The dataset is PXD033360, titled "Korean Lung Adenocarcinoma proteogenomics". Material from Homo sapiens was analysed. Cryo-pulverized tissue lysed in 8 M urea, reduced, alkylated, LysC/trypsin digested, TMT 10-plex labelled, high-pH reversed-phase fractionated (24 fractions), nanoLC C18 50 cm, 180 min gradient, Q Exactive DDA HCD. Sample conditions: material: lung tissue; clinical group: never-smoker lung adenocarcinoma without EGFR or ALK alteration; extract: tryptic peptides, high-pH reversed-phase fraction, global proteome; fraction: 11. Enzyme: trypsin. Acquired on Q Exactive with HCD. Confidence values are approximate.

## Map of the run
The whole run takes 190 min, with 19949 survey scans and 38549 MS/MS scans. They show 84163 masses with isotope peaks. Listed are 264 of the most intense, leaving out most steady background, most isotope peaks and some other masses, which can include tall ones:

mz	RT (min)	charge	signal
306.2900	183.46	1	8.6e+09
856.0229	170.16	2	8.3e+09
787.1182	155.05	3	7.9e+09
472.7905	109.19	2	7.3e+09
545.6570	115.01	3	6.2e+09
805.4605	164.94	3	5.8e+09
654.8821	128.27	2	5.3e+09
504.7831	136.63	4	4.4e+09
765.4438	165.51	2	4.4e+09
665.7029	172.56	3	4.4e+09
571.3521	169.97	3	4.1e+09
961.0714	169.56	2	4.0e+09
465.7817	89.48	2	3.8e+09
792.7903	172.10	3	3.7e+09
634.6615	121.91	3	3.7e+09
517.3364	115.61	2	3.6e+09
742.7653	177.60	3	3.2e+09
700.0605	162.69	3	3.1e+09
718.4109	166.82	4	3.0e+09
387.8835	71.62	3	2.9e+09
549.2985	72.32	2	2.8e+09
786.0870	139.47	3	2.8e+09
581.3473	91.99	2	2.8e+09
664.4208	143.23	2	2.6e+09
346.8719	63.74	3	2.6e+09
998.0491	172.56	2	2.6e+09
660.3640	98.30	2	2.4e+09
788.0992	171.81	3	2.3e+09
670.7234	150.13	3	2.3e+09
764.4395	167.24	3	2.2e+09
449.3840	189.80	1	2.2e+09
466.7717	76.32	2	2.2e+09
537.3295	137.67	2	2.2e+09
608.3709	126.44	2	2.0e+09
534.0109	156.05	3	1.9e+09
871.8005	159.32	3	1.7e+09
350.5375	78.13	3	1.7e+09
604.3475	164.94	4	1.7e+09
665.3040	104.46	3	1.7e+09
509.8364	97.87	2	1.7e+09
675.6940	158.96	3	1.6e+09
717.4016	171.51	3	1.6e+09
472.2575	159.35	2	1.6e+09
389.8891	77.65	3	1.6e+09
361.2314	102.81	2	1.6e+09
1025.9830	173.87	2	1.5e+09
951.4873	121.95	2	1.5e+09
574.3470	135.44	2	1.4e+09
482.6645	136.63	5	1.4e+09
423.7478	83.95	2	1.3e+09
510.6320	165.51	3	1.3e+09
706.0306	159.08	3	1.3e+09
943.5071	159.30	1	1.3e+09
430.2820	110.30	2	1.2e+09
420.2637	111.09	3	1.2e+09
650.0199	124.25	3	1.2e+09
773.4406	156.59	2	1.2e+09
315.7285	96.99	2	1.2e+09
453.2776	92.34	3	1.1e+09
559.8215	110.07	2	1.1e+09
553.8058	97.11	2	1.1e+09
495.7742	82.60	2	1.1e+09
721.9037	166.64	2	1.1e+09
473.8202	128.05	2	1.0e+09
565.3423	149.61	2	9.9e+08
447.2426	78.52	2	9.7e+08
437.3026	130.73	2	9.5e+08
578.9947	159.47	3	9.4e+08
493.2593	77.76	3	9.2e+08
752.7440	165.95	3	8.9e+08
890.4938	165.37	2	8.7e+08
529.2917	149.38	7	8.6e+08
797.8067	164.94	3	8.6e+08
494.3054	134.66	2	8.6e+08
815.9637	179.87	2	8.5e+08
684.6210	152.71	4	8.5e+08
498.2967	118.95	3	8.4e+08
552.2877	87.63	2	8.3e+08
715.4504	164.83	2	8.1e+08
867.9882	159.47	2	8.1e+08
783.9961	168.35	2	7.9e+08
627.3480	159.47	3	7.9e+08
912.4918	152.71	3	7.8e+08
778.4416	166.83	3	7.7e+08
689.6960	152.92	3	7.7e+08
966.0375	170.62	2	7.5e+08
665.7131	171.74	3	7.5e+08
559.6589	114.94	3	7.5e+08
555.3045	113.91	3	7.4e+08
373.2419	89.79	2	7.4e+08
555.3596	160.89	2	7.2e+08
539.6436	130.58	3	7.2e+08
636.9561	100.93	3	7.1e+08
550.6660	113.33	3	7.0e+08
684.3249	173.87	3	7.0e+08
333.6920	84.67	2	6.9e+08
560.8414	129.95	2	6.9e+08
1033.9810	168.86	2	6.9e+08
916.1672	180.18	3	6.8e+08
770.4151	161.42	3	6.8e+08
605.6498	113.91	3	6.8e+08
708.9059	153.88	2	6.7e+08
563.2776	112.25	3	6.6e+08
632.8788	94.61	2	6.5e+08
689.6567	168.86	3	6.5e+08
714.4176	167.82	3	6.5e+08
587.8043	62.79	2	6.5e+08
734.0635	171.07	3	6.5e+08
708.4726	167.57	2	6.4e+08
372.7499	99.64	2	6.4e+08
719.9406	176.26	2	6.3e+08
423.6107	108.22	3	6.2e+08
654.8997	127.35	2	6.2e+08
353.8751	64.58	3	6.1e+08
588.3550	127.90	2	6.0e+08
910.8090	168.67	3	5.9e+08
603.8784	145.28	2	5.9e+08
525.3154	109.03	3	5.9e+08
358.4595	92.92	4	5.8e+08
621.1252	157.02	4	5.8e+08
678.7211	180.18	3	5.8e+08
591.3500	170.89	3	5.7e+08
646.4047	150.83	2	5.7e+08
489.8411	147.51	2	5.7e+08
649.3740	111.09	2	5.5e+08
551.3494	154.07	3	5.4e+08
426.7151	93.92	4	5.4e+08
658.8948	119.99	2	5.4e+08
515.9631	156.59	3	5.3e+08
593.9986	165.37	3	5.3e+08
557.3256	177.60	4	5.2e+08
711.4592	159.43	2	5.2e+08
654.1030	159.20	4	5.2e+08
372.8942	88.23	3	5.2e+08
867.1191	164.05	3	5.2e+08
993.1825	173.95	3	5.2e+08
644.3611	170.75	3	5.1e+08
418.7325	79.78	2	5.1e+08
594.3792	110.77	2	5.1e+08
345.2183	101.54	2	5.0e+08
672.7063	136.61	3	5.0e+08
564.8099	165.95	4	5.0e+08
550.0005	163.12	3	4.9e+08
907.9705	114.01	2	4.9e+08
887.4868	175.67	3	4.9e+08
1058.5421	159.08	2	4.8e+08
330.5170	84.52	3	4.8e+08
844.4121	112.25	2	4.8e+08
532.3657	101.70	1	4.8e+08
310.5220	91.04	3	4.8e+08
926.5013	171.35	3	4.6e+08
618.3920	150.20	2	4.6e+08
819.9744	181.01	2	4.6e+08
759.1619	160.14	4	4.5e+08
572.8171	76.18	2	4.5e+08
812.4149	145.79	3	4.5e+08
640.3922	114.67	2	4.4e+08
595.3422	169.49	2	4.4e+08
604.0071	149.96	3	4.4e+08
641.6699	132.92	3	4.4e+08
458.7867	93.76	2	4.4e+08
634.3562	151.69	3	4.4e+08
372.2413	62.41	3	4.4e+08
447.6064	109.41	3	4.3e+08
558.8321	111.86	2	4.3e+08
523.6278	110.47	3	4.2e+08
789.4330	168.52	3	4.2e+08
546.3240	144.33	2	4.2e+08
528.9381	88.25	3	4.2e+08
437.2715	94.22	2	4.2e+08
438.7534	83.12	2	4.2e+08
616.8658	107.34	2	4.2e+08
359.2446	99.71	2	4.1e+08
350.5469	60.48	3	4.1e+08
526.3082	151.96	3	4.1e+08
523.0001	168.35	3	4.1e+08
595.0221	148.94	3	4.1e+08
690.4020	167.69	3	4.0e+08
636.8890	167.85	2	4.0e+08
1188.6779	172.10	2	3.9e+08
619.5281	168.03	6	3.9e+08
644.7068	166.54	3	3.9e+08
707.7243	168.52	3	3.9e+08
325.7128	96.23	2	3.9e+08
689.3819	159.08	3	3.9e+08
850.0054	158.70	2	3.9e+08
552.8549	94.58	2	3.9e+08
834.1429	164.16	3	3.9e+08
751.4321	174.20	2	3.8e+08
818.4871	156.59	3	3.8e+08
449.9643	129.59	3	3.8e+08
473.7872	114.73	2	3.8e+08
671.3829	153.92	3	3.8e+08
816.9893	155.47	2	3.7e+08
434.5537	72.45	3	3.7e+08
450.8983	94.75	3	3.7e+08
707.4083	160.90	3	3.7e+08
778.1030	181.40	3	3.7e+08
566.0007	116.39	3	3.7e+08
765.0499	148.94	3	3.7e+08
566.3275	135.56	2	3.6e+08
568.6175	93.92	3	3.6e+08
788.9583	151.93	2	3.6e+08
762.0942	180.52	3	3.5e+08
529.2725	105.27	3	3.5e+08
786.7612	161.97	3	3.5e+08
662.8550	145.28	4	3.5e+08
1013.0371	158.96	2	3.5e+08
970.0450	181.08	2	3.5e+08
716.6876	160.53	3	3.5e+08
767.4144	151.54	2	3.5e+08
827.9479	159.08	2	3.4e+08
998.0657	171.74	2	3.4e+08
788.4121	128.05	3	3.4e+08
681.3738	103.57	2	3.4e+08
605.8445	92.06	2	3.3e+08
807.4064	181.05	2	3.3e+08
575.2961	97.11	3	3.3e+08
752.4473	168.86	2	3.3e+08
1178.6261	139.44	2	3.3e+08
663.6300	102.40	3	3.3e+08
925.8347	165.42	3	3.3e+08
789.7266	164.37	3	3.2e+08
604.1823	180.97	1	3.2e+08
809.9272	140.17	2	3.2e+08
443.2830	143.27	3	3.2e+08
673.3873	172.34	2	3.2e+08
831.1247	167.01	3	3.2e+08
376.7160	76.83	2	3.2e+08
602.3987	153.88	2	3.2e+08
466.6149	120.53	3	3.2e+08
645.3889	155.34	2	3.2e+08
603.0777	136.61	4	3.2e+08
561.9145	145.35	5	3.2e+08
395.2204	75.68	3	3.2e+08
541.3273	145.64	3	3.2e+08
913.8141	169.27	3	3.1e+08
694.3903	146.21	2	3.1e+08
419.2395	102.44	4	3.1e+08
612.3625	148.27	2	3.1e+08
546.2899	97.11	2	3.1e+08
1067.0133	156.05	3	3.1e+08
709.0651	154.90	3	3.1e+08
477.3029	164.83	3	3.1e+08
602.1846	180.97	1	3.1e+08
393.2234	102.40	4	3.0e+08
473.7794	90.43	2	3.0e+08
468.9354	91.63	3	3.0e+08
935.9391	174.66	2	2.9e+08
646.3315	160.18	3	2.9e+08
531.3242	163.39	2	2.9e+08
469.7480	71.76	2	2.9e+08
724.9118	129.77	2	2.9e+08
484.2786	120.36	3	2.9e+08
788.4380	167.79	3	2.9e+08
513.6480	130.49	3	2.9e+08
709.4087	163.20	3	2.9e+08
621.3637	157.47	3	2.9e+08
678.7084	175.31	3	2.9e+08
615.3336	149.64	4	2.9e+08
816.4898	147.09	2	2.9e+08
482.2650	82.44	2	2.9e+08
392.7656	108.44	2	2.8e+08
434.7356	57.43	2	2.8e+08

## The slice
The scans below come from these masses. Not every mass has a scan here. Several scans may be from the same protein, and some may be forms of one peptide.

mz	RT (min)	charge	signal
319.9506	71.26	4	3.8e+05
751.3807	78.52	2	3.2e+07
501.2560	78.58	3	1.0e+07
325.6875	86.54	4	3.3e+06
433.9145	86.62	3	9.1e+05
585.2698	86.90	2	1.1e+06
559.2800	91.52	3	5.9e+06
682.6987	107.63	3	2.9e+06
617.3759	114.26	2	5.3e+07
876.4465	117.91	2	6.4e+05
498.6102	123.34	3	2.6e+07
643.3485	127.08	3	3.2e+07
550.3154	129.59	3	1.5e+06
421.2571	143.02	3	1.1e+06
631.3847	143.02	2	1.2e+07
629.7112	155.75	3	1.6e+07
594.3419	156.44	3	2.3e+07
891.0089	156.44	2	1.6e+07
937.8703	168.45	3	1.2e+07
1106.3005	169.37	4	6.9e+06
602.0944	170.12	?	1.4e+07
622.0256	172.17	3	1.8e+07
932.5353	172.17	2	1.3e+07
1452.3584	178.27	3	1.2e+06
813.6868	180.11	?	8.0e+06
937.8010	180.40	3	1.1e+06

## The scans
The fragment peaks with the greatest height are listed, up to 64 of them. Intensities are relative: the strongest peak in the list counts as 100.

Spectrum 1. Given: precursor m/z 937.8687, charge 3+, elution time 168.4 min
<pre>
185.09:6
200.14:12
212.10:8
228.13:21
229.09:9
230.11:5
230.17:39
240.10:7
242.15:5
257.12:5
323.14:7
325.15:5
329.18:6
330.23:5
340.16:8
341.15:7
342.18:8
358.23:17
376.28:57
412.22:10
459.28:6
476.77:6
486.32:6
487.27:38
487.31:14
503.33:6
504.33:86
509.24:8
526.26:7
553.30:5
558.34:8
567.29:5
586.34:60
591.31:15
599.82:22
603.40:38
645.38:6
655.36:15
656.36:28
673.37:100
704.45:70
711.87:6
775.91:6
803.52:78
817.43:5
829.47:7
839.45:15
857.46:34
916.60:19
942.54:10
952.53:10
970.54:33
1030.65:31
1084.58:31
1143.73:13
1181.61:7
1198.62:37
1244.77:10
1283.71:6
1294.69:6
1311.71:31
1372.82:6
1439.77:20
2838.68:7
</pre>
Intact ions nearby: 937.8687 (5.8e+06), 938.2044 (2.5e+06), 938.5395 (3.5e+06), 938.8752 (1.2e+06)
Best candidate: (+229.16)-QEVSP(+15.99)ALNNLQQTLNIVTVQK(+229.16) - 75%
Source protein: Laminin subunit alpha-3 (LAMA3, Q16787), if the peptide is right
Interpreted peaks:
ion	m/z
internal P(+15.99)A	185.09
internal LN-CO	200.14
internal QT-H2O	212.10
internal LN	228.13
internal NN	229.09
internal QT	230.11
intact tag	230.17
internal LQ	242.15
internal QQ	257.12
internal TLN	329.18
a1+	330.23
internal LNN	342.18
b1+	358.23
y1+	376.28
internal P(+15.99)ALN	412.22
a2+	459.28
y2-H2O+	486.32
b2+	487.27
y2-NH3+	487.31
y2+	504.33
internal P(+15.99)ALNN	526.26
a3+	558.34
b3+	586.34
y3+	603.40
a4+	645.38
b4-H2O+	655.36
b4+	673.37
y4+	704.45
y5+	803.52
a6+	829.47
b6-H2O+	839.45
b6+	857.46
y6+	916.60
a7+	942.54
b7-H2O+	952.53
b7+	970.54
y7+	1030.65
b8+	1084.58
y8+	1143.73
b9-NH3+	1181.61
b9+	1198.62
y9+	1244.77
a10+	1283.71
b10-NH3+	1294.69
b10+	1311.71
b11+	1439.77

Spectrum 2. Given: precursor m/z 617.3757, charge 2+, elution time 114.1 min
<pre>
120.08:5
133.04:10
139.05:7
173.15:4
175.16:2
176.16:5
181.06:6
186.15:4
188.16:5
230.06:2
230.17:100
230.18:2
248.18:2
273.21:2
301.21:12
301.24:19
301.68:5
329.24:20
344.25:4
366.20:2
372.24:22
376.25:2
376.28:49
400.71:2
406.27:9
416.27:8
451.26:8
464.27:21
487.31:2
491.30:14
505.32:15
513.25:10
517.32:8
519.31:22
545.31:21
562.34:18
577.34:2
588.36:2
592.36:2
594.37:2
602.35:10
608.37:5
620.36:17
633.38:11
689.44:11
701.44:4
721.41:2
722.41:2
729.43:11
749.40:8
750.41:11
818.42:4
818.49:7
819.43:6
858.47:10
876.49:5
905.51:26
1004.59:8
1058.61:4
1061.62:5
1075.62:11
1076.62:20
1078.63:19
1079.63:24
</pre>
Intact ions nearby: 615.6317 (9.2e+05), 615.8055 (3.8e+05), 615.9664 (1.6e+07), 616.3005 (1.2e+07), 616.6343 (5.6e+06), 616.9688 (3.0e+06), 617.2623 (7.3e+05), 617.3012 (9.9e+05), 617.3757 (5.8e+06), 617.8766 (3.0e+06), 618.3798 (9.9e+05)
Best candidate: (+229.16)-VSEAIEK(+229.16) - 95%
Source protein: Isoform 1 of Serine/threonine-protein phosphatase 2A activator (PTPA, Q15257-2)
Interpreted peaks:
ion	m/z
intact tag	230.17
a1+	301.24
b1+	329.24
y1+	376.28
b2+	416.27
y2-H2O+	487.31
y2+	505.32
a3+	517.32
b3+	545.31
prec-H2O++	608.37
y4+	689.44
a5+	701.44
b5+	729.43
y5+	818.49
b6+	858.47
y6+	905.51

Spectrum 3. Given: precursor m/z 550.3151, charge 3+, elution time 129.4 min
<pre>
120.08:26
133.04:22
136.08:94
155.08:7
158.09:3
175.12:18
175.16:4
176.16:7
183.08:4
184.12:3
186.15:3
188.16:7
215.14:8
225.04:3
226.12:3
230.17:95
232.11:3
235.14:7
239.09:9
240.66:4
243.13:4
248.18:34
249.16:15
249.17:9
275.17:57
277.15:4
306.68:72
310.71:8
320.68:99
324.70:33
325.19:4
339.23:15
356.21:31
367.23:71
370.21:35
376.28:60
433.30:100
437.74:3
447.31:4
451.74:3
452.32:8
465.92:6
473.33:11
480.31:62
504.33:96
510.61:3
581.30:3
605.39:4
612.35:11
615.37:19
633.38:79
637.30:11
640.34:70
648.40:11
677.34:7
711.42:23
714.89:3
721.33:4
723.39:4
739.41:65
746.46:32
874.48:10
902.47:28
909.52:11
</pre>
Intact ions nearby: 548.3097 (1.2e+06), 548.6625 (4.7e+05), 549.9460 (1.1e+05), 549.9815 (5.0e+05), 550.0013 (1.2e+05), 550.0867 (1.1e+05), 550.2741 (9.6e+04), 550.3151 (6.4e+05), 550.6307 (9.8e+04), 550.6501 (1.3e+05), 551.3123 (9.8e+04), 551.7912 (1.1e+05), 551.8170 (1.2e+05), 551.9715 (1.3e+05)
Best candidate: (+229.16)-HLC(+57.02)VYLEAGK(+229.16) with an M+1 precursor - 99%
Source protein: Laminin subunit alpha-3 (LAMA3, Q16787)
Interpreted peaks:
ion	m/z
immonium C(cam)	133.04
immonium Y	136.08
b1++	184.12
internal LE-CO	215.14
intact tag	230.17
b2++	240.66
internal LE	243.13
internal YL-CO	249.16
internal YL	277.15
b3++	320.68
a1+	339.23
b1+	367.23
b4++	370.21
y1+	376.28
y2+	433.30
b5++	451.74
a2+	452.32
b2+	480.31
y3+	504.33
a3+	612.35
y4-H2O+	615.37
y4+	633.38
b3+	640.34
a4+	711.42
b4+	739.41
y5+	746.46
a5+	874.48
b5+	902.47
y6+	909.52

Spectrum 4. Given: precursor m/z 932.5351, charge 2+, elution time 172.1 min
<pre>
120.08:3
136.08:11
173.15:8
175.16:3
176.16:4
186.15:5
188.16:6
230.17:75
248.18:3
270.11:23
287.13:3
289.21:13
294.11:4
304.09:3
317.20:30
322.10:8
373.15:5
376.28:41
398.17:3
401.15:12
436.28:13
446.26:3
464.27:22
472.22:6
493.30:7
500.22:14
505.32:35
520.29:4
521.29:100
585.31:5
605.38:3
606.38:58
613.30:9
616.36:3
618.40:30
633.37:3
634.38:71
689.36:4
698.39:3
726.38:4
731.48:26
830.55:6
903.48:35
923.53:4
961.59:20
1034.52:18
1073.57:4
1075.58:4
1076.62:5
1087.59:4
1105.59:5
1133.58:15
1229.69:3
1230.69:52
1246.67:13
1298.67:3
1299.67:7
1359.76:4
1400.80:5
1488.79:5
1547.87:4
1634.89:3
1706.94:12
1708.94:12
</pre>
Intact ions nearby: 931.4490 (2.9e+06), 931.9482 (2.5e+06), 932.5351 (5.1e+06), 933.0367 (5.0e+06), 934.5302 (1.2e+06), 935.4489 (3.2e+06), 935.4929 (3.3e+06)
Best candidate: (+229.16)-SFGLPGDMVLLEK(+229.16) - 99%
Source protein: Laminin subunit alpha-3 (LAMA3, Q16787)
Interpreted peaks:
ion	m/z
immonium F	120.08
intact tag	230.17
internal PGD	270.11
a1+	289.21
internal GDM	304.09
b1+	317.20
y1+	376.28
internal PGDM	401.15
a2+	436.28
b2-H2O+	446.26
b2+	464.27
a3+	493.30
internal PGDMV	500.22
y2+	505.32
b3+	521.29
a4+	606.38
internal PGDMVL	613.30
b4-H2O+	616.36
y3+	618.40
b4+	634.38
y4+	731.48
y5+	830.55
b7+	903.48
prec-H2O++	923.53
y6+	961.59
b8+	1034.52
y7+	1076.62
a9+	1105.59
b9+	1133.58
y9+	1230.69
b10+	1246.67
b11+	1359.76
y11+	1400.80
b12+	1488.79
y12+	1547.87

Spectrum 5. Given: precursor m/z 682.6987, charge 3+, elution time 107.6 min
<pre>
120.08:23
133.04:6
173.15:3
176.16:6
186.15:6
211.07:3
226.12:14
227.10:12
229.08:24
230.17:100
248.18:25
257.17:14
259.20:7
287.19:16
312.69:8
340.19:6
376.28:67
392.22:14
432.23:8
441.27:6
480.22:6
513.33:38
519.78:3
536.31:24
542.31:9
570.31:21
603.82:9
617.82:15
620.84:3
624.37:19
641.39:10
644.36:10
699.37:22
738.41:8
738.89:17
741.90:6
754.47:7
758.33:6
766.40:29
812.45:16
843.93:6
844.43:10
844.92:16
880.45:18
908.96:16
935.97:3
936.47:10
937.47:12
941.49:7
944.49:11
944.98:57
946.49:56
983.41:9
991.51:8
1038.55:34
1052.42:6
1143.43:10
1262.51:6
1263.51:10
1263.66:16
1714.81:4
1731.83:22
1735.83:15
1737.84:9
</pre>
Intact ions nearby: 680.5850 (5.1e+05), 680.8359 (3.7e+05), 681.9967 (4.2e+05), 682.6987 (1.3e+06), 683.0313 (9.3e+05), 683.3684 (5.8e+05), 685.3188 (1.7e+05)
Best candidate: (+229.16)-GPGEGRPQPELYC(+57.02)K(+229.16) - 99%
Source protein: Laminin subunit alpha-3 (LAMA3, Q16787)
Interpreted peaks:
ion	m/z
immonium C(cam)	133.04
intact tag	230.17
a1+	259.20
b1+	287.19
internal PEL	340.19
y1+	376.28
b6++	392.22
b7-NH3++	432.23
b3+	441.27
y6++	519.78
y2+	536.31
a4+	542.31
b4+	570.31
b10++	617.82
y3+	699.37
y10++	738.89
b6-NH3+	766.40
y4+	812.45
y13++	880.45
y5+	941.49
b8-NH3+	991.51
y6+	1038.55
y8+	1263.66

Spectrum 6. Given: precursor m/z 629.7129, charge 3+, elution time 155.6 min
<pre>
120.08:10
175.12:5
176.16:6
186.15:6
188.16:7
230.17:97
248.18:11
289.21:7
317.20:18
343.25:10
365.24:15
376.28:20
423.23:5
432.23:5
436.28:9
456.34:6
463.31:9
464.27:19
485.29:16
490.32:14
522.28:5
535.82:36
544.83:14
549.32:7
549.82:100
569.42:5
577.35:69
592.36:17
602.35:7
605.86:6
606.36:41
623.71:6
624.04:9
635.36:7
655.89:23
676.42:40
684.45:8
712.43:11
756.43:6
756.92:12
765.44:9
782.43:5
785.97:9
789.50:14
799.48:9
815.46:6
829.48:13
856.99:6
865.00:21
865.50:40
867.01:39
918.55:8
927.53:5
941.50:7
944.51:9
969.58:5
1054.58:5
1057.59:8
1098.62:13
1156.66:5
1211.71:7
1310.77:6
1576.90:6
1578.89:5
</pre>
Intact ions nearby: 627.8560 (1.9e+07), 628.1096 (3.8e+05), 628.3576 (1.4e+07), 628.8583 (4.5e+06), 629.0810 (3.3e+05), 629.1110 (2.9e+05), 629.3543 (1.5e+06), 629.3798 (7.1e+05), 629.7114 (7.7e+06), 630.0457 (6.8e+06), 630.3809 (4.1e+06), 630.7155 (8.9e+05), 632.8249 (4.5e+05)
Best candidate: (+229.16)-LLIDDQLLRN(+0.98)SK(+229.16) - 60% / (+229.16)-LLIDDQ(+0.98)LLRNSK(+229.16) - 20%
Source protein: Laminin subunit alpha-3 (LAMA3, Q16787), if the peptide is right
Interpreted peaks (top candidate):
ion	m/z
intact tag	230.17
b1+	343.25
y1+	376.28
b2+	456.34
y2+	463.31
y7++	544.83
b3+	569.42
y8++	602.35
prec-H2O+++	623.71
prec-NH3+++	624.04
b4+	684.45
b11++	756.43
b5+	799.48
b6+	927.53

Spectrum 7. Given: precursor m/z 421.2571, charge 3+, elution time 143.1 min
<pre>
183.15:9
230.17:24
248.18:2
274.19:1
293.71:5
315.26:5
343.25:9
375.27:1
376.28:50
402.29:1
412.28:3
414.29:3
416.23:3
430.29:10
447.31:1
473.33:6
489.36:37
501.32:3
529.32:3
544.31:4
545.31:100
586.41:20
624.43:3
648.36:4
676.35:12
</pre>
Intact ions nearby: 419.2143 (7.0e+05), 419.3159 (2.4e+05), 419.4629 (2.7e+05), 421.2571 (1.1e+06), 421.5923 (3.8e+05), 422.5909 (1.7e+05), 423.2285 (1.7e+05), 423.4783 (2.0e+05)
Best candidate: (+229.16)-LSDMPLK(+229.16) - 99%
Source protein: UDP-glucose:glycoprotein glucosyltransferase 1 (UGGT1, Q9NYU2)
Interpreted peaks:
ion	m/z
intact tag	230.17
y3++	293.71
a1+	315.26
b1+	343.25
y1+	376.28
a2+	402.29
b2-H2O+	412.28
b2+	430.29
y2+	489.36
b3+	545.31
y3+	586.41
a4+	648.36
b4+	676.35

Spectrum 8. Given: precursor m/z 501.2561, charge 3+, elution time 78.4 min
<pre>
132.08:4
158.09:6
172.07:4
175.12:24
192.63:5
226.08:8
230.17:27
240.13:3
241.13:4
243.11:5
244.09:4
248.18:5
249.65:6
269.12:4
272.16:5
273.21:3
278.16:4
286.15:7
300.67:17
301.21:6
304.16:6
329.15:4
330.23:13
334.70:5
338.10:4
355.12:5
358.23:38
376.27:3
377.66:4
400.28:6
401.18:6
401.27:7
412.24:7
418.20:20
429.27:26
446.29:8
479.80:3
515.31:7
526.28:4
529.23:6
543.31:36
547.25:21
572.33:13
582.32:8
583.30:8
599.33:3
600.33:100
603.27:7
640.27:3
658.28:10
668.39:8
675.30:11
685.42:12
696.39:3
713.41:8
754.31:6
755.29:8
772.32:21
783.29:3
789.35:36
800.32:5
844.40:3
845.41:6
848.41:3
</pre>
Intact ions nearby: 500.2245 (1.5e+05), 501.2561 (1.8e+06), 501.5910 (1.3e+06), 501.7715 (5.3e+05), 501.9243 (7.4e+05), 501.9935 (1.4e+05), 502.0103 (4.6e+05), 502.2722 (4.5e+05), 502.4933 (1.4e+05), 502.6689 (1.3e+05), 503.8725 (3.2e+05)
Best candidate: (+229.16)-QANGLNQENER - 99%
Source protein: Laminin subunit alpha-3 (LAMA3, Q16787)
Interpreted peaks:
ion	m/z
y1-NH3+	158.09
internal NG	172.07
y1+	175.12
internal EN-H2O	226.08
intact tag	230.17
internal NQ	243.11
internal EN	244.09
y2-H2O+	286.15
y2+	304.16
y5-H2O++	329.15
a1+	330.23
b1+	358.23
y3-NH3+	401.18
a2+	401.27
b2-NH3+	412.24
y3+	418.20
b2+	429.27
a3+	515.31
b3-NH3+	526.28
y4-H2O+	529.23
b3+	543.31
y4+	547.25
a4+	572.33
b4-H2O+	582.32
b4-NH3+	583.30
b4+	600.33
y5-NH3+	658.28
y5+	675.30
a5+	685.42
b5-NH3+	696.39
b5+	713.41
y6-NH3+	772.32
y6+	789.35

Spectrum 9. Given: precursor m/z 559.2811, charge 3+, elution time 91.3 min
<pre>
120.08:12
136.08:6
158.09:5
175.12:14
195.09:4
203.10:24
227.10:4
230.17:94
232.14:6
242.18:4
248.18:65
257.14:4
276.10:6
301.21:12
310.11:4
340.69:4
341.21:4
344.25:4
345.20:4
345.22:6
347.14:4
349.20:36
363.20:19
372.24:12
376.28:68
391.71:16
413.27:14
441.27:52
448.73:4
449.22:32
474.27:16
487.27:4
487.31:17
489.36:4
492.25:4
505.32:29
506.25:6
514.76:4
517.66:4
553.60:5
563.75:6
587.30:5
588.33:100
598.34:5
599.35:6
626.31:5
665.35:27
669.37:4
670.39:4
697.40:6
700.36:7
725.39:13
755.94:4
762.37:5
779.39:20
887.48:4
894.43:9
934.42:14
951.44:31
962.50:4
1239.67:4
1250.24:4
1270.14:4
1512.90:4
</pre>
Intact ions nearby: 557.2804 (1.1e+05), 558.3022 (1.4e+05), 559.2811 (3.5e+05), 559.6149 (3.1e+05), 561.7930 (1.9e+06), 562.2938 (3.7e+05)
Best candidate: (+229.16)-PNFHGDNC(+57.02)EK(+229.16) - 99%
Source protein: Laminin subunit alpha-3 (LAMA3, Q16787)
Interpreted peaks:
ion	m/z
immonium F	120.08
internal HG	195.09
intact tag	230.17
internal HGD	310.11
b4++	363.20
y1+	376.28
b5++	391.71
a2+	413.27
b2+	441.27
b6++	449.22
y2-H2O+	487.31
y2+	505.32
b7++	506.25
prec-NH3+++	553.60
b3+	588.33
y3+	665.35
a4+	697.40
b4+	725.39
y4-NH3+	762.37
y4+	779.39
y5+	894.43
y6-NH3+	934.42
y6+	951.44

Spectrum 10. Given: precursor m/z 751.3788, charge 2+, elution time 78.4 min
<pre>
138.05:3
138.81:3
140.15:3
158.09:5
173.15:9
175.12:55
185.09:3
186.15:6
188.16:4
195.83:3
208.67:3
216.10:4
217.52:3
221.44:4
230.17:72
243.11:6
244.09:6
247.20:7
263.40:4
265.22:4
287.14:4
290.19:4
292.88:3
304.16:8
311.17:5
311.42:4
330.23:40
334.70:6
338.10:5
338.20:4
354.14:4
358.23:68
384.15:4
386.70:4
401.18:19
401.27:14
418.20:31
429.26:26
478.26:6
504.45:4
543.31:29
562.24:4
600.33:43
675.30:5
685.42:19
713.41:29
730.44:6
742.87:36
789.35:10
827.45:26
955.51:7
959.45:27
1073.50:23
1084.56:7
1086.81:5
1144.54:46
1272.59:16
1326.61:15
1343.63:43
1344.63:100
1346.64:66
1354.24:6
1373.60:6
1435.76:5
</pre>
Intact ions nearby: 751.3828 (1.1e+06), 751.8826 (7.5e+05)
The same neutral mass as scan 8, at another charge and at about the same time. The peaks in common include that scan's b3+, b4+, b5+, y1+, y2+, y3+, y5+ and y6+.
Best candidate: (+229.16)-QANGLNQENER - 99%
Source protein: Laminin subunit alpha-3 (LAMA3, Q16787)
Interpreted peaks:
ion	m/z
y1-NH3+	158.09
y1+	175.12
internal EN-CO	216.10
intact tag	230.17
internal NQ	243.11
internal EN	244.09
y2-NH3+	287.14
y2+	304.16
a1+	330.23
b1+	358.23
y3-NH3+	401.18
a2+	401.27
y3+	418.20
b2+	429.26
b3+	543.31
b4+	600.33
y5+	675.30
a5+	685.42
b5+	713.41
prec-NH3++	742.87
y6+	789.35
b6+	827.45
b7+	955.51
y8+	959.45
y9+	1073.50
b8+	1084.56
y10+	1144.54

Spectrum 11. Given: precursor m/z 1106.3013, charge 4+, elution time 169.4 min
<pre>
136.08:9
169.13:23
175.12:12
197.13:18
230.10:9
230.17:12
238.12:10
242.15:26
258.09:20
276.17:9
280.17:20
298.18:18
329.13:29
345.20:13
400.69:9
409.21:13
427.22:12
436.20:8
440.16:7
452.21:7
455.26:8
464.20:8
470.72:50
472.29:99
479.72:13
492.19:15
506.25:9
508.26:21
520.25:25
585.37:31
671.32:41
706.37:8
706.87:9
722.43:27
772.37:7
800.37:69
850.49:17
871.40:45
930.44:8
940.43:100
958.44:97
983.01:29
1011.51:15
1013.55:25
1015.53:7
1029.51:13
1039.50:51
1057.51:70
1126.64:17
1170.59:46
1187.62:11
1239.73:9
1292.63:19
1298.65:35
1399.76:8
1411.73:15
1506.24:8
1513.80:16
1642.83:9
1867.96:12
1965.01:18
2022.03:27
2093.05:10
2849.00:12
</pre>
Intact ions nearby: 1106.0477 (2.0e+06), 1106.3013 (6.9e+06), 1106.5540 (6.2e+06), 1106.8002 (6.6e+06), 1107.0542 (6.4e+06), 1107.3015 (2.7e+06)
Best candidate: (+229.16)-DYYEASVLQLPVTEPC(+57.02)AYAGPPQENC(+57.02)LLYQHLPVTR with an M+1 precursor - 99%
Source protein: Laminin subunit alpha-3 (LAMA3, Q16787)
Interpreted peaks:
ion	m/z
immonium Y	136.08
internal PV-CO	169.13
y1+	175.12
internal PV	197.13
internal PC(+57.02)-CO	230.10
intact tag	230.17
internal LQ	242.15
internal PC(+57.02)	258.09
y2+	276.17
internal PVT-H2O	280.17
internal PVT	298.18
internal PC(+57.02)A	329.13
b1+	345.20
internal PVTE	427.22
internal PPQE	452.21
y4-NH3+	455.26
y4+	472.29
internal PC(+57.02)AY	492.19
b2+	508.26
y5+	585.37
b3+	671.32
y6+	722.43
a4+	772.37
b4+	800.37
y7+	850.49
b5+	871.40
a6+	930.44
b6-H2O+	940.43
b6+	958.44
y16++	983.01
y17++	1011.51
y8+	1013.55
a7+	1029.51
b7-H2O+	1039.50
b7+	1057.51
y9+	1126.64
b8+	1170.59
y10+	1239.73
y22++	1292.63
b9+	1298.65
y11+	1399.76
b10+	1411.73
y12+	1513.80
y13+	1642.83
y15+	1867.96
y16+	1965.01
y17+	2022.03
y18+	2093.05

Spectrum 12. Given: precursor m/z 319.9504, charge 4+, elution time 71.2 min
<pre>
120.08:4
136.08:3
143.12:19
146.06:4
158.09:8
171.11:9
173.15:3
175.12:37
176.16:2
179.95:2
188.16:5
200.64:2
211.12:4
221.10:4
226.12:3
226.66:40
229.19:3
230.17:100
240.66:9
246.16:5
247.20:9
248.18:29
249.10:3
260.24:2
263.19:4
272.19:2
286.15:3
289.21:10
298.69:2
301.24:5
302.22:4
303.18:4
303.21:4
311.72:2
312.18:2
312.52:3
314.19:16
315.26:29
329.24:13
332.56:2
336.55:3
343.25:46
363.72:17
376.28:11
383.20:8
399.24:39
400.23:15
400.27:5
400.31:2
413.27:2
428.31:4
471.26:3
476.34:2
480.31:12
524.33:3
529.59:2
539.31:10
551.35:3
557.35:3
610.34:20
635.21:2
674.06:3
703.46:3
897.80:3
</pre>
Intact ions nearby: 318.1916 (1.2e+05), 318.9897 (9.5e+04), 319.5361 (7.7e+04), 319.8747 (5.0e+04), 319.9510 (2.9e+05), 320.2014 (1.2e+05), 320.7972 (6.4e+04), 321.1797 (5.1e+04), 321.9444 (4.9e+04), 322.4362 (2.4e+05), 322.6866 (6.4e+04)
Best candidate: (+229.16)-LHAVARPQR - 99%
Source protein: Zinc finger protein 865 (ZNF865, P0CJ78)
Interpreted peaks:
ion	m/z
internal AV-CO	143.12
y1-NH3+	158.09
internal AV	171.11
y1+	175.12
internal PQ	226.12
intact tag	230.17
b2++	240.66
y2-NH3+	286.15
y2+	303.18
y8+++	312.18
y8+++ M+1	312.52
y5++	314.19
a1+	315.26
b1+	343.25
y6++	363.72
y3-NH3+	383.20
y7++	399.24
y3+	400.23
b2+	480.31
y4-NH3+	539.31
b3+	551.35
y5-NH3+	610.34

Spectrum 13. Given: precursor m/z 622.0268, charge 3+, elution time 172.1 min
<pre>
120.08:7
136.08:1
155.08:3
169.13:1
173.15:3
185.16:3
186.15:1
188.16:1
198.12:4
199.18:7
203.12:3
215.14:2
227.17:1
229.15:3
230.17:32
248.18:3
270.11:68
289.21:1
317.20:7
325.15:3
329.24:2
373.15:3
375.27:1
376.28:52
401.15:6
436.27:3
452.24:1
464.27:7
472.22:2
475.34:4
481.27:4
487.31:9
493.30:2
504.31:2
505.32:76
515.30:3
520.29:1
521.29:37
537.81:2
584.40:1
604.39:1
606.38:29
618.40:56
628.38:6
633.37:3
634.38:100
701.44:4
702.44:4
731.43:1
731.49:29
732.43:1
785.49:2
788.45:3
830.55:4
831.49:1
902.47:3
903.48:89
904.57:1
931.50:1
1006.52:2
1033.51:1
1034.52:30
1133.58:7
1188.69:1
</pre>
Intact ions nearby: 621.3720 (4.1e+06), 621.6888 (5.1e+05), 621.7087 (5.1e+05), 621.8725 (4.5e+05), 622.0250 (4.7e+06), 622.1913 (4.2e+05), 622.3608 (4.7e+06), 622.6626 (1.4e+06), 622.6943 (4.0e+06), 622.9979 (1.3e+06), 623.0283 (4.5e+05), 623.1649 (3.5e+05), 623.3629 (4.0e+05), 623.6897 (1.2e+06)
The same neutral mass as scan 4, at another charge and at about the same time. The peaks in common include scan 4's b7+, b8+, b9+, y1+, y2+, y3+, y4+ and y5+.
Best candidate: (+229.16)-SFGLPGDMVLLEK(+229.16) - 99%
Source protein: Laminin subunit alpha-3 (LAMA3, Q16787)
Interpreted peaks:
ion	m/z
immonium F	120.08
internal PG	155.08
internal LL-CO	199.18
internal LL	227.17
intact tag	230.17
internal PGD	270.11
a1+	289.21
b1+	317.20
y1+	376.28
internal PGDM	401.15
a2+	436.27
b2+	464.27
y2-H2O+	487.31
a3+	493.30
y2+	505.32
b3+	521.29
a4+	606.38
y3+	618.40
b4+	634.38
b5+	731.43
y4+	731.49
b6+	788.45
y5+	830.55
b7+	903.48
a8+	1006.52
b8+	1034.52
b9+	1133.58
Likely co-fragmented peptide: (+229.16)-DGIIFSSLVPEVK(+229.16) (3+), giving y2+ 475.34, b3+ 515.30, y3+ 604.39, b4+ 628.38, y4+ 701.44

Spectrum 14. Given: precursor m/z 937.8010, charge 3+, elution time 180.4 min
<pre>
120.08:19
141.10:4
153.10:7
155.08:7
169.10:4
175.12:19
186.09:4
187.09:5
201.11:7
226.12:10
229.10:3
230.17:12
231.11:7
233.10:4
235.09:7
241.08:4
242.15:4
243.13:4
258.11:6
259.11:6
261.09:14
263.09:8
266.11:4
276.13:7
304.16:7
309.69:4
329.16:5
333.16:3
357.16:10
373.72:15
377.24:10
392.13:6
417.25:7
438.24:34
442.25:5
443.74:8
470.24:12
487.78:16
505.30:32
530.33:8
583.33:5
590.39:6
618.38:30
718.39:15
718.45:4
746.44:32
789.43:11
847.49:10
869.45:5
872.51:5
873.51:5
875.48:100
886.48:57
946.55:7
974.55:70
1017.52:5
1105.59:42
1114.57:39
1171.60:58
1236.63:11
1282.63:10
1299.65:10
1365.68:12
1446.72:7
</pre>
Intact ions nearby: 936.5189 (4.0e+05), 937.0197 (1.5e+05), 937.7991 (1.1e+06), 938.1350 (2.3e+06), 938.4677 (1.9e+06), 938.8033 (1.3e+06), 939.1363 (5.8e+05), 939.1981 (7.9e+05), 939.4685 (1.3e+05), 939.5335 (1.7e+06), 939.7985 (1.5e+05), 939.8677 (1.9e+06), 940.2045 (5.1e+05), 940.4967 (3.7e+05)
Best candidate: (+229.16)-FQLQEVMMEFQGPMPAGMLIER - 99%
Source protein: Laminin subunit beta-3 (LAMB3, Q13751)
Interpreted peaks:
ion	m/z
immonium F	120.08
internal PA-CO	141.10
internal GP	155.08
internal PA	169.10
y1+	175.12
internal QG	186.09
internal PM-CO	201.11
internal PAG	226.12
internal PM	229.10
intact tag	230.17
internal ME-CO	233.10
internal MM-CO	235.09
internal QL	242.15
internal IE	243.13
internal QE	258.11
internal ME	261.09
internal MM	263.09
internal FQ	276.13
y2+	304.16
internal FQG	333.16
internal MPAG	357.16
b1+	377.24
internal MME	392.13
y3+	417.25
y8++	443.74
internal PAGML	470.24
b2+	505.30
y4+	530.33
internal PAGMLI	583.33
a3+	590.39
b3+	618.38
y6+	718.39
a4+	718.45
b4+	746.44
y7+	789.43
a5+	847.49
y8-NH3+	869.45
b5+	875.48
y8+	886.48
a6+	946.55
b6+	974.55
y9+	1017.52
b7+	1105.59
y10+	1114.57
y11+	1171.60
b8+	1236.63
y12-NH3+	1282.63
y12+	1299.65
b9+	1365.68
y13+	1446.72

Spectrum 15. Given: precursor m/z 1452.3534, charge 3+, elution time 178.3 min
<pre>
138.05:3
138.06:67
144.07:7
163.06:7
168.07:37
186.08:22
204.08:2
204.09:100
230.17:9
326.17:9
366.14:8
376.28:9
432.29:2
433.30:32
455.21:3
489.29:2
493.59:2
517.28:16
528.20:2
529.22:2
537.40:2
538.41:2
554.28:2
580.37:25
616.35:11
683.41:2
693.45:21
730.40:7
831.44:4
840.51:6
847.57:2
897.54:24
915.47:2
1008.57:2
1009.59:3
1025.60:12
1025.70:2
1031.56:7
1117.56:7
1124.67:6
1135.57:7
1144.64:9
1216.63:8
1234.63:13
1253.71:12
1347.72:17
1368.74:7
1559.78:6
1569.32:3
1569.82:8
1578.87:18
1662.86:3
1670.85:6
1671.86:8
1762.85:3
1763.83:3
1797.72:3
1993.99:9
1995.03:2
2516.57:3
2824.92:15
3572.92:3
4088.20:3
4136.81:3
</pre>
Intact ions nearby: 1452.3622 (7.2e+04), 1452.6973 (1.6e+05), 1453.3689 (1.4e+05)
Best candidate: (+229.16)-GTEVN(+1216.42)TTVIGENDPIDEVQGFLFGK(+229.16) with an M+1 precursor - 90%
Source protein: UDP-glucose:glycoprotein glucosyltransferase 1 (UGGT1, Q9NYU2)
Interpreted peaks:
ion	m/z
HexNAc fragment oxonium	138.06
HexNAc fragment oxonium	144.07
HexNAc-2H2O oxonium	168.07
HexNAc-H2O oxonium	186.08
HexNAc oxonium	204.09
intact tag	230.17
internal DPI	326.17
HexHexNAc oxonium	366.14
y1+	376.28
y2+	433.30
internal PIDE	455.21
a3+	489.29
b3+	517.28
Hex2HexNAc oxonium	528.20
internal PIDEV	554.28
y3+	580.37
b4+	616.35
y4+	693.45
b5+	730.40
b6+	831.44
y5+	840.51
y6+	897.54
b7-NH3+	915.47
y7-NH3+	1008.57
y7+	1025.60
b8+	1031.56
y8+	1124.67
b9+	1144.64
y9+	1253.71
y10+	1368.74
b13+	1559.78
Y0++	1569.32
Y0++ M+1	1569.82
y12+	1578.87
Y1++	1670.85
y16+	1993.99

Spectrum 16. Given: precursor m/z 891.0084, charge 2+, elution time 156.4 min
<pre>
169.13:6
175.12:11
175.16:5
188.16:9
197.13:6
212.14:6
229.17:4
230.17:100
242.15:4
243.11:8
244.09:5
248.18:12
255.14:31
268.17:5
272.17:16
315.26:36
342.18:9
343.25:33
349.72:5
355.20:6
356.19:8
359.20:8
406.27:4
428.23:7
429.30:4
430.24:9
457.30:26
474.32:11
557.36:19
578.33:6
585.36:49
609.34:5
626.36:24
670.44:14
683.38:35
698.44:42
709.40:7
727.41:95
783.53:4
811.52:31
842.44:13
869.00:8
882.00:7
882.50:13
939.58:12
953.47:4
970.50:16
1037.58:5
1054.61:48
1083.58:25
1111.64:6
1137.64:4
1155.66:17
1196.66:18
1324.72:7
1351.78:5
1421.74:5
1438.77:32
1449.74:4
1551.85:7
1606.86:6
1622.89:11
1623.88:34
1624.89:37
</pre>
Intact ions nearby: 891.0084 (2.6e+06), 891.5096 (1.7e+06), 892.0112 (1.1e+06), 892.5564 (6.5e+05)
Best candidate: (+229.16)-INQLLQDTPVASPR - 99%
Source protein: Laminin subunit alpha-3 (LAMA3, Q16787)
Interpreted peaks:
ion	m/z
internal PV-CO	169.13
y1+	175.12
internal PV	197.13
intact tag	230.17
internal QL	242.15
internal NQ	243.11
internal QD	244.09
y2-NH3+	255.14
internal PVA	268.17
y2+	272.17
a1+	315.26
y3-NH3+	342.18
b1+	343.25
internal PVAS	355.20
internal NQL	356.19
y3+	359.20
a2+	429.30
y4+	430.24
b2+	457.30
a3+	557.36
b3+	585.36
y6-NH3+	609.34
y6+	626.36
a4+	670.44
b4+	698.44
y7-H2O+	709.40
y7+	727.41
a5+	783.53
b5+	811.52
y8+	842.44
prec-H2O++	882.00
prec-NH3++	882.50
b6+	939.58
y9-NH3+	953.47
y9+	970.50
b7-NH3+	1037.58
b7+	1054.61
y10+	1083.58
b8-H2O+	1137.64
b8+	1155.66
y11+	1196.66
y12+	1324.72
b10+	1351.78
y13-NH3+	1421.74
y13+	1438.77

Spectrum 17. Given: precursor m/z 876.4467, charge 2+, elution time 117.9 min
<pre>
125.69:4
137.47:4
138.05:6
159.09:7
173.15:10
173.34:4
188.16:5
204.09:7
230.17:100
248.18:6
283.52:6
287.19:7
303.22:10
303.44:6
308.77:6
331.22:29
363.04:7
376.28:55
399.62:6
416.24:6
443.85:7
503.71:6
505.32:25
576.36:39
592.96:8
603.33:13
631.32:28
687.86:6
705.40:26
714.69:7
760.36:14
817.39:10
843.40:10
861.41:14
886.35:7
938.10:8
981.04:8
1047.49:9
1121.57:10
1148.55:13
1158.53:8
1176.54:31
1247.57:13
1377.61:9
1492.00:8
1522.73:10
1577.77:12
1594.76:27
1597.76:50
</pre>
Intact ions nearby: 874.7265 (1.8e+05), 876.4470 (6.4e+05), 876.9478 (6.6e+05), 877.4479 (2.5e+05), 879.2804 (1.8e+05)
Best candidate: (+229.16)-TGGGEETWEAEK(+229.16) - 99%
Source protein: Paralemmin-3 (PALM3, A6NDB9)
Interpreted peaks:
ion	m/z
immonium W	159.09
intact tag	230.17
a1+	303.22
b1+	331.22
y1+	376.28
y2+	505.32
y3+	576.36
a5+	603.33
b5+	631.32
y4+	705.40
b6+	760.36
b7-H2O+	843.40
b7+	861.41
b8+	1047.49
y7+	1121.57
a9+	1148.55
b9-H2O+	1158.53
b9+	1176.54
b10+	1247.57

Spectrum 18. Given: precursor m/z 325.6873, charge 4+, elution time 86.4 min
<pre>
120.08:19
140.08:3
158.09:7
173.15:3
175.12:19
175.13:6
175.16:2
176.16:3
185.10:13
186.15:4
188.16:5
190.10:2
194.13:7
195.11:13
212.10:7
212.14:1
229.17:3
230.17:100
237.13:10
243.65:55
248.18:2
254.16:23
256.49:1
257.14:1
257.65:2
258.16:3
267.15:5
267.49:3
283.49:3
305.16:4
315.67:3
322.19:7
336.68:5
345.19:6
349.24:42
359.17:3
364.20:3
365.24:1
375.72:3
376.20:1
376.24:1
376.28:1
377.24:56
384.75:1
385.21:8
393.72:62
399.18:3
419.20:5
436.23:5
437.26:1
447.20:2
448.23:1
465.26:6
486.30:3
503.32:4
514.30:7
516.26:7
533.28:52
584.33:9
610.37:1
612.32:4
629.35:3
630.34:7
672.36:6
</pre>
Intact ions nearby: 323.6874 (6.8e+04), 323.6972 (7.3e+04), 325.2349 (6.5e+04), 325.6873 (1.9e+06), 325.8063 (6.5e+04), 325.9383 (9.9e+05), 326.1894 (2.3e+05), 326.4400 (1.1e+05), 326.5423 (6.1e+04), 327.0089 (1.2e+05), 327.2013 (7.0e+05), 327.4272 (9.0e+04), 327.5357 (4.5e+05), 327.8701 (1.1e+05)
Best candidate: (+229.16)-FHPRPNFR - 99%
Source protein: Filamin-C (FLNC, Q14315)
Interpreted peaks:
ion	m/z
immonium F	120.08
y1-NH3+	158.09
y1+	175.12
internal PN	212.10
intact tag	230.17
internal PR	254.16
b4+++	256.49
b2++	257.65
y4++	267.15
y2-NH3+	305.16
y2+	322.19
y5-NH3++	336.68
y5++	345.19
a1+	349.24
internal PNF	359.17
b4-NH3++	375.72
b1+	377.24
y6-NH3++	385.21
y6++	393.72
y3-NH3+	419.20
y3+	436.23
internal PRPN	465.26
a2+	486.30
b2+	514.30
y4-NH3+	516.26
y4+	533.28
internal PRPNF	612.32
y5-NH3+	672.36

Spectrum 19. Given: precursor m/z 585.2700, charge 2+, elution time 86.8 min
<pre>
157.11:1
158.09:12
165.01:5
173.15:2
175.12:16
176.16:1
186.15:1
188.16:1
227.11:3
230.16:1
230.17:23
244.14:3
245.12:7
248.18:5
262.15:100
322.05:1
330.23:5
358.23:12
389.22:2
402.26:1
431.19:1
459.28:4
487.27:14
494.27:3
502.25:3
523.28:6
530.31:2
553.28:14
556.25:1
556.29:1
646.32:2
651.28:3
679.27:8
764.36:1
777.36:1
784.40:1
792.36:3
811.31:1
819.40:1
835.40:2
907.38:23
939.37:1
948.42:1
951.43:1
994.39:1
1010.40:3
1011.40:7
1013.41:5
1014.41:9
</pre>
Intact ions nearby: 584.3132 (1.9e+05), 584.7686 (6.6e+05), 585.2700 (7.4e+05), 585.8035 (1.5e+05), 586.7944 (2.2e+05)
Best candidate: no confident match

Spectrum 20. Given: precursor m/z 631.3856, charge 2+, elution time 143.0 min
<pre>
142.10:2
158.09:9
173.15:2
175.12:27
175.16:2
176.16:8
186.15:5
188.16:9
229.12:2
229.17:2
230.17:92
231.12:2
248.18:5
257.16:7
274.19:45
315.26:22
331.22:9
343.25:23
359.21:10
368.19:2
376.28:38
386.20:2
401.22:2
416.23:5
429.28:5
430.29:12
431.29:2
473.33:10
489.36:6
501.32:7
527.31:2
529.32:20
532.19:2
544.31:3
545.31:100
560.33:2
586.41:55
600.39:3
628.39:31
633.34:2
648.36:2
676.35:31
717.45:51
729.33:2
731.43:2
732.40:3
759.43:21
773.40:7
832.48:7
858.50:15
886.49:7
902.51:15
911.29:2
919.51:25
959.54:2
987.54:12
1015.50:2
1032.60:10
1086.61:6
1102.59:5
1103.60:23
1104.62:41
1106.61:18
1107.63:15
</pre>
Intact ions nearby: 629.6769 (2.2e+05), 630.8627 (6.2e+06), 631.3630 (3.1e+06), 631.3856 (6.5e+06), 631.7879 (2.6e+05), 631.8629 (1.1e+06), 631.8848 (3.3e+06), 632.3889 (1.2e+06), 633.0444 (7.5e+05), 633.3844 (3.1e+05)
The same neutral mass as scan 7, in a different charge state and at about the same time. Recurring here: that scan's b1+, b2+, b3+, b4+, y1+, y2+ and y3+.
Best candidate: (+229.16)-LSDMPLK(+229.16) - 99%
Source protein: UDP-glucose:glycoprotein glucosyltransferase 1 (UGGT1, Q9NYU2)
Interpreted peaks:
ion	m/z
intact tag	230.17
a1+	315.26
b1+	343.25
y1+	376.28
b2+	430.29
y2+	489.36
b3-H2O+	527.31
b3+	545.31
y3+	586.41
a4+	648.36
b4+	676.35
y4+	717.45
b5+	773.40
y5+	832.48
b6+	886.49
y6+	919.51
Likely co-fragmented peptide: (+229.16)-EGLVMVEVR (2+), giving y1+ 175.12, y2+ 274.19, b2+ 416.23, b3+ 529.32, b4+ 628.39, y5+ 633.34, y6+ 732.40, b5+ 759.43, b6+ 858.50, y8+ 902.51, b7+ 987.54, b8+ 1086.61

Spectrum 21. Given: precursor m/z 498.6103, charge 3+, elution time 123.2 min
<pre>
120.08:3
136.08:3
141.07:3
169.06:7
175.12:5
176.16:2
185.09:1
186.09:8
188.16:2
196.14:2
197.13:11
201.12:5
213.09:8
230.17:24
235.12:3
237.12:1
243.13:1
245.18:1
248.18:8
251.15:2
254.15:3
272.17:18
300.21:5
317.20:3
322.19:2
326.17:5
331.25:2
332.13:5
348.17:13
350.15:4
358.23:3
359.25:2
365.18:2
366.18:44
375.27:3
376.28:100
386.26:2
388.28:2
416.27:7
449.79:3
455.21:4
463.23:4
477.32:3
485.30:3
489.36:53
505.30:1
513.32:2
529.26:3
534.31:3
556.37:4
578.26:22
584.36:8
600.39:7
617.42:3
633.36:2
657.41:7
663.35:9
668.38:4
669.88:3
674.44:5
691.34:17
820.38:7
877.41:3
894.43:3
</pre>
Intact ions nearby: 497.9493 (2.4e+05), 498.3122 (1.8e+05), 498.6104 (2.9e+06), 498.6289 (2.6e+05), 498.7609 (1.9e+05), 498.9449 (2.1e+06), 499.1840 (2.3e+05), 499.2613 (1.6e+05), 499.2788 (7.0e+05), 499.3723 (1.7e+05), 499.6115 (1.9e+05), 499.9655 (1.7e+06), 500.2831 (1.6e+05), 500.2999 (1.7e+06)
Best candidate: DLHPDLEGQLK(+229.16) - 99%
Source protein: UDP-glucose:glycoprotein glucosyltransferase 1 (UGGT1, Q9NYU2)
Interpreted peaks:
ion	m/z
internal PD-CO	185.09
internal GQ	186.09
a2+	201.12
internal PD	213.09
intact tag	230.17
internal HP	235.12
internal LE	243.13
y2++	245.18
internal LH	251.15
internal PDL	326.17
b3-H2O+	348.17
internal HPD	350.15
y1-NH3+	359.25
b3+	366.18
y1+	376.28
y6-H2O++	449.79
internal PDLE	455.21
b4+	463.23
y2+	489.36
b5+	578.26
y3-NH3+	600.39
y3+	617.42
y9++	633.36
y4-NH3+	657.41
a6+	663.35
y4+	674.44
b6+	691.34
b7+	820.38
b8+	877.41

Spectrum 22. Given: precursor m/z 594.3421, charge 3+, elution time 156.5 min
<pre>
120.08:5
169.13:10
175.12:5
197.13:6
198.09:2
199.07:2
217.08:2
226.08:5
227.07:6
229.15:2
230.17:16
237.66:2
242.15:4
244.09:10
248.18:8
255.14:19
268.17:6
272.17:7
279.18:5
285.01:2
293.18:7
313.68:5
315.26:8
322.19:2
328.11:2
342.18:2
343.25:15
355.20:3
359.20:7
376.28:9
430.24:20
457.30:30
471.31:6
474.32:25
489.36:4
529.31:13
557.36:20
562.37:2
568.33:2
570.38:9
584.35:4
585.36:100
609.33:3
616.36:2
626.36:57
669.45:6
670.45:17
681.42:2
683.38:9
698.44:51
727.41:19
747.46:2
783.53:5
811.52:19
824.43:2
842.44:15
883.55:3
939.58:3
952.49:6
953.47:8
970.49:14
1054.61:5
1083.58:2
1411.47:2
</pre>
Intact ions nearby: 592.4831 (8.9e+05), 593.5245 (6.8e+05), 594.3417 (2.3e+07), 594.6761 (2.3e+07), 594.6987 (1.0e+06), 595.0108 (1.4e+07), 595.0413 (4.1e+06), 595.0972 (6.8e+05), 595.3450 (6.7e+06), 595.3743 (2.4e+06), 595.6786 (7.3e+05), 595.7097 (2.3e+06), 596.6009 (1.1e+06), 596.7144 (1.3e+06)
Same neutral mass as scan 16, in a different charge state and at about the same time. Recurring here: scan 16's y2+, y3+, y4+, y6+, y7+, y8+, y9+ and y10+.
Best candidate: (+229.16)-INQLLQDTPVASPR - 99%
Source protein: Laminin subunit alpha-3 (LAMA3, Q16787)
Interpreted peaks:
ion	m/z
internal PV-CO	169.13
y1+	175.12
internal PV	197.13
internal DT-H2O	199.07
internal DT	217.08
intact tag	230.17
internal QL	242.15
internal QD	244.09
y2-NH3+	255.14
internal PVA	268.17
y2+	272.17
y6++	313.68
a1+	315.26
y3-NH3+	342.18
b1+	343.25
internal PVAS	355.20
y3+	359.20
y4+	430.24
b2+	457.30
y5+	529.31
a3+	557.36
b3-NH3+	568.33
b3+	585.36
y6-NH3+	609.33
y6+	626.36
a4+	670.45
b4-NH3+	681.42
b4+	698.44
y7+	727.41
a5+	783.53
b5+	811.52
y8-H2O+	824.43
y8+	842.44
b6+	939.58
y9-H2O+	952.49
y9-NH3+	953.47
y9+	970.49
b7+	1054.61
y10+	1083.58

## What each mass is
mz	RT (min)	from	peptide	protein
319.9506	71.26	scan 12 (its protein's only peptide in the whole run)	(+229.16)-LHAVARPQR	ZNF865 (rests on one peptide)
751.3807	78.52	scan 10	(+229.16)-QANGLNQENER	LAMA3
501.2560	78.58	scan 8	(+229.16)-QANGLNQENER	LAMA3
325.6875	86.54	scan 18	(+229.16)-FHPRPNFR	FLNC
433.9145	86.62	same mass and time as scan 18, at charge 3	(+229.16)-FHPRPNFR	FLNC
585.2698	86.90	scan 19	unknown	-
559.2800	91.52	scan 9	(+229.16)-PNFHGDNC(+57.02)EK(+229.16)	LAMA3
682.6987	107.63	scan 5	(+229.16)-GPGEGRPQPELYC(+57.02)K(+229.16)	LAMA3
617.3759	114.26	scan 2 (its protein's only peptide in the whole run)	(+229.16)-VSEAIEK(+229.16)	PTPA (rests on one peptide)
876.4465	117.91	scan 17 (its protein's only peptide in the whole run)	(+229.16)-TGGGEETWEAEK(+229.16)	PALM3 (rests on one peptide)
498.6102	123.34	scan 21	DLHPDLEGQLK(+229.16)	UGGT1
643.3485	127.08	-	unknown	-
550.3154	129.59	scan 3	(+229.16)-HLC(+57.02)VYLEAGK(+229.16) with an M+1 precursor	LAMA3
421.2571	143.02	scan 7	(+229.16)-LSDMPLK(+229.16)	UGGT1
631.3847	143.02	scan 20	(+229.16)-LSDMPLK(+229.16)	UGGT1
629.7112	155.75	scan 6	(+229.16)-LLIDDQLLRN(+0.98)SK(+229.16) (uncertain)	LAMA3, if the peptide is right
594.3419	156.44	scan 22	(+229.16)-INQLLQDTPVASPR	LAMA3
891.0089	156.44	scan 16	(+229.16)-INQLLQDTPVASPR	LAMA3
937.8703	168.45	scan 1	(+229.16)-QEVSP(+15.99)ALNNLQQTLNIVTVQK(+229.16) (uncertain)	LAMA3, if the peptide is right
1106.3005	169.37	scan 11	(+229.16)-DYYEASVLQLPVTEPC(+57.02)AYAGPPQENC(+57.02)LLYQHLPVTR with an M+1 precursor	LAMA3
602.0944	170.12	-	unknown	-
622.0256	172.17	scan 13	(+229.16)-SFGLPGDMVLLEK(+229.16)	LAMA3
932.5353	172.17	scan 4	(+229.16)-SFGLPGDMVLLEK(+229.16)	LAMA3
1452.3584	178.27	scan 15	(+229.16)-GTEVN(+1216.42)TTVIGENDPIDEVQGFLFGK(+229.16) with an M+1 precursor	UGGT1
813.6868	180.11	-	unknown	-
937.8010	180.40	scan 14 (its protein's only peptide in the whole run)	(+229.16)-FQLQEVMMEFQGPMPAGMLIER	LAMB3 (rests on one peptide)

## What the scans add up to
- Scans 3, 4, 5, 8, 9, 10, 11, 13, 16 and 22: 7 peptides of Laminin subunit alpha-3 (LAMA3, Q16787). These scans cover residues 70-83, 447-456, 866-901, 1542-1554, 2051-2061, 2952-2965 and 3205-3214 of its 3333 residues. Scans 1 and 6 may belong here too.
- Scans 7, 15, 20 and 21: 3 peptides of UDP-glucose:glycoprotein glucosyltransferase 1 (UGGT1, Q9NYU2). These scans cover residues 265-289, 292-302 and 1028-1034 of its 1555 residues.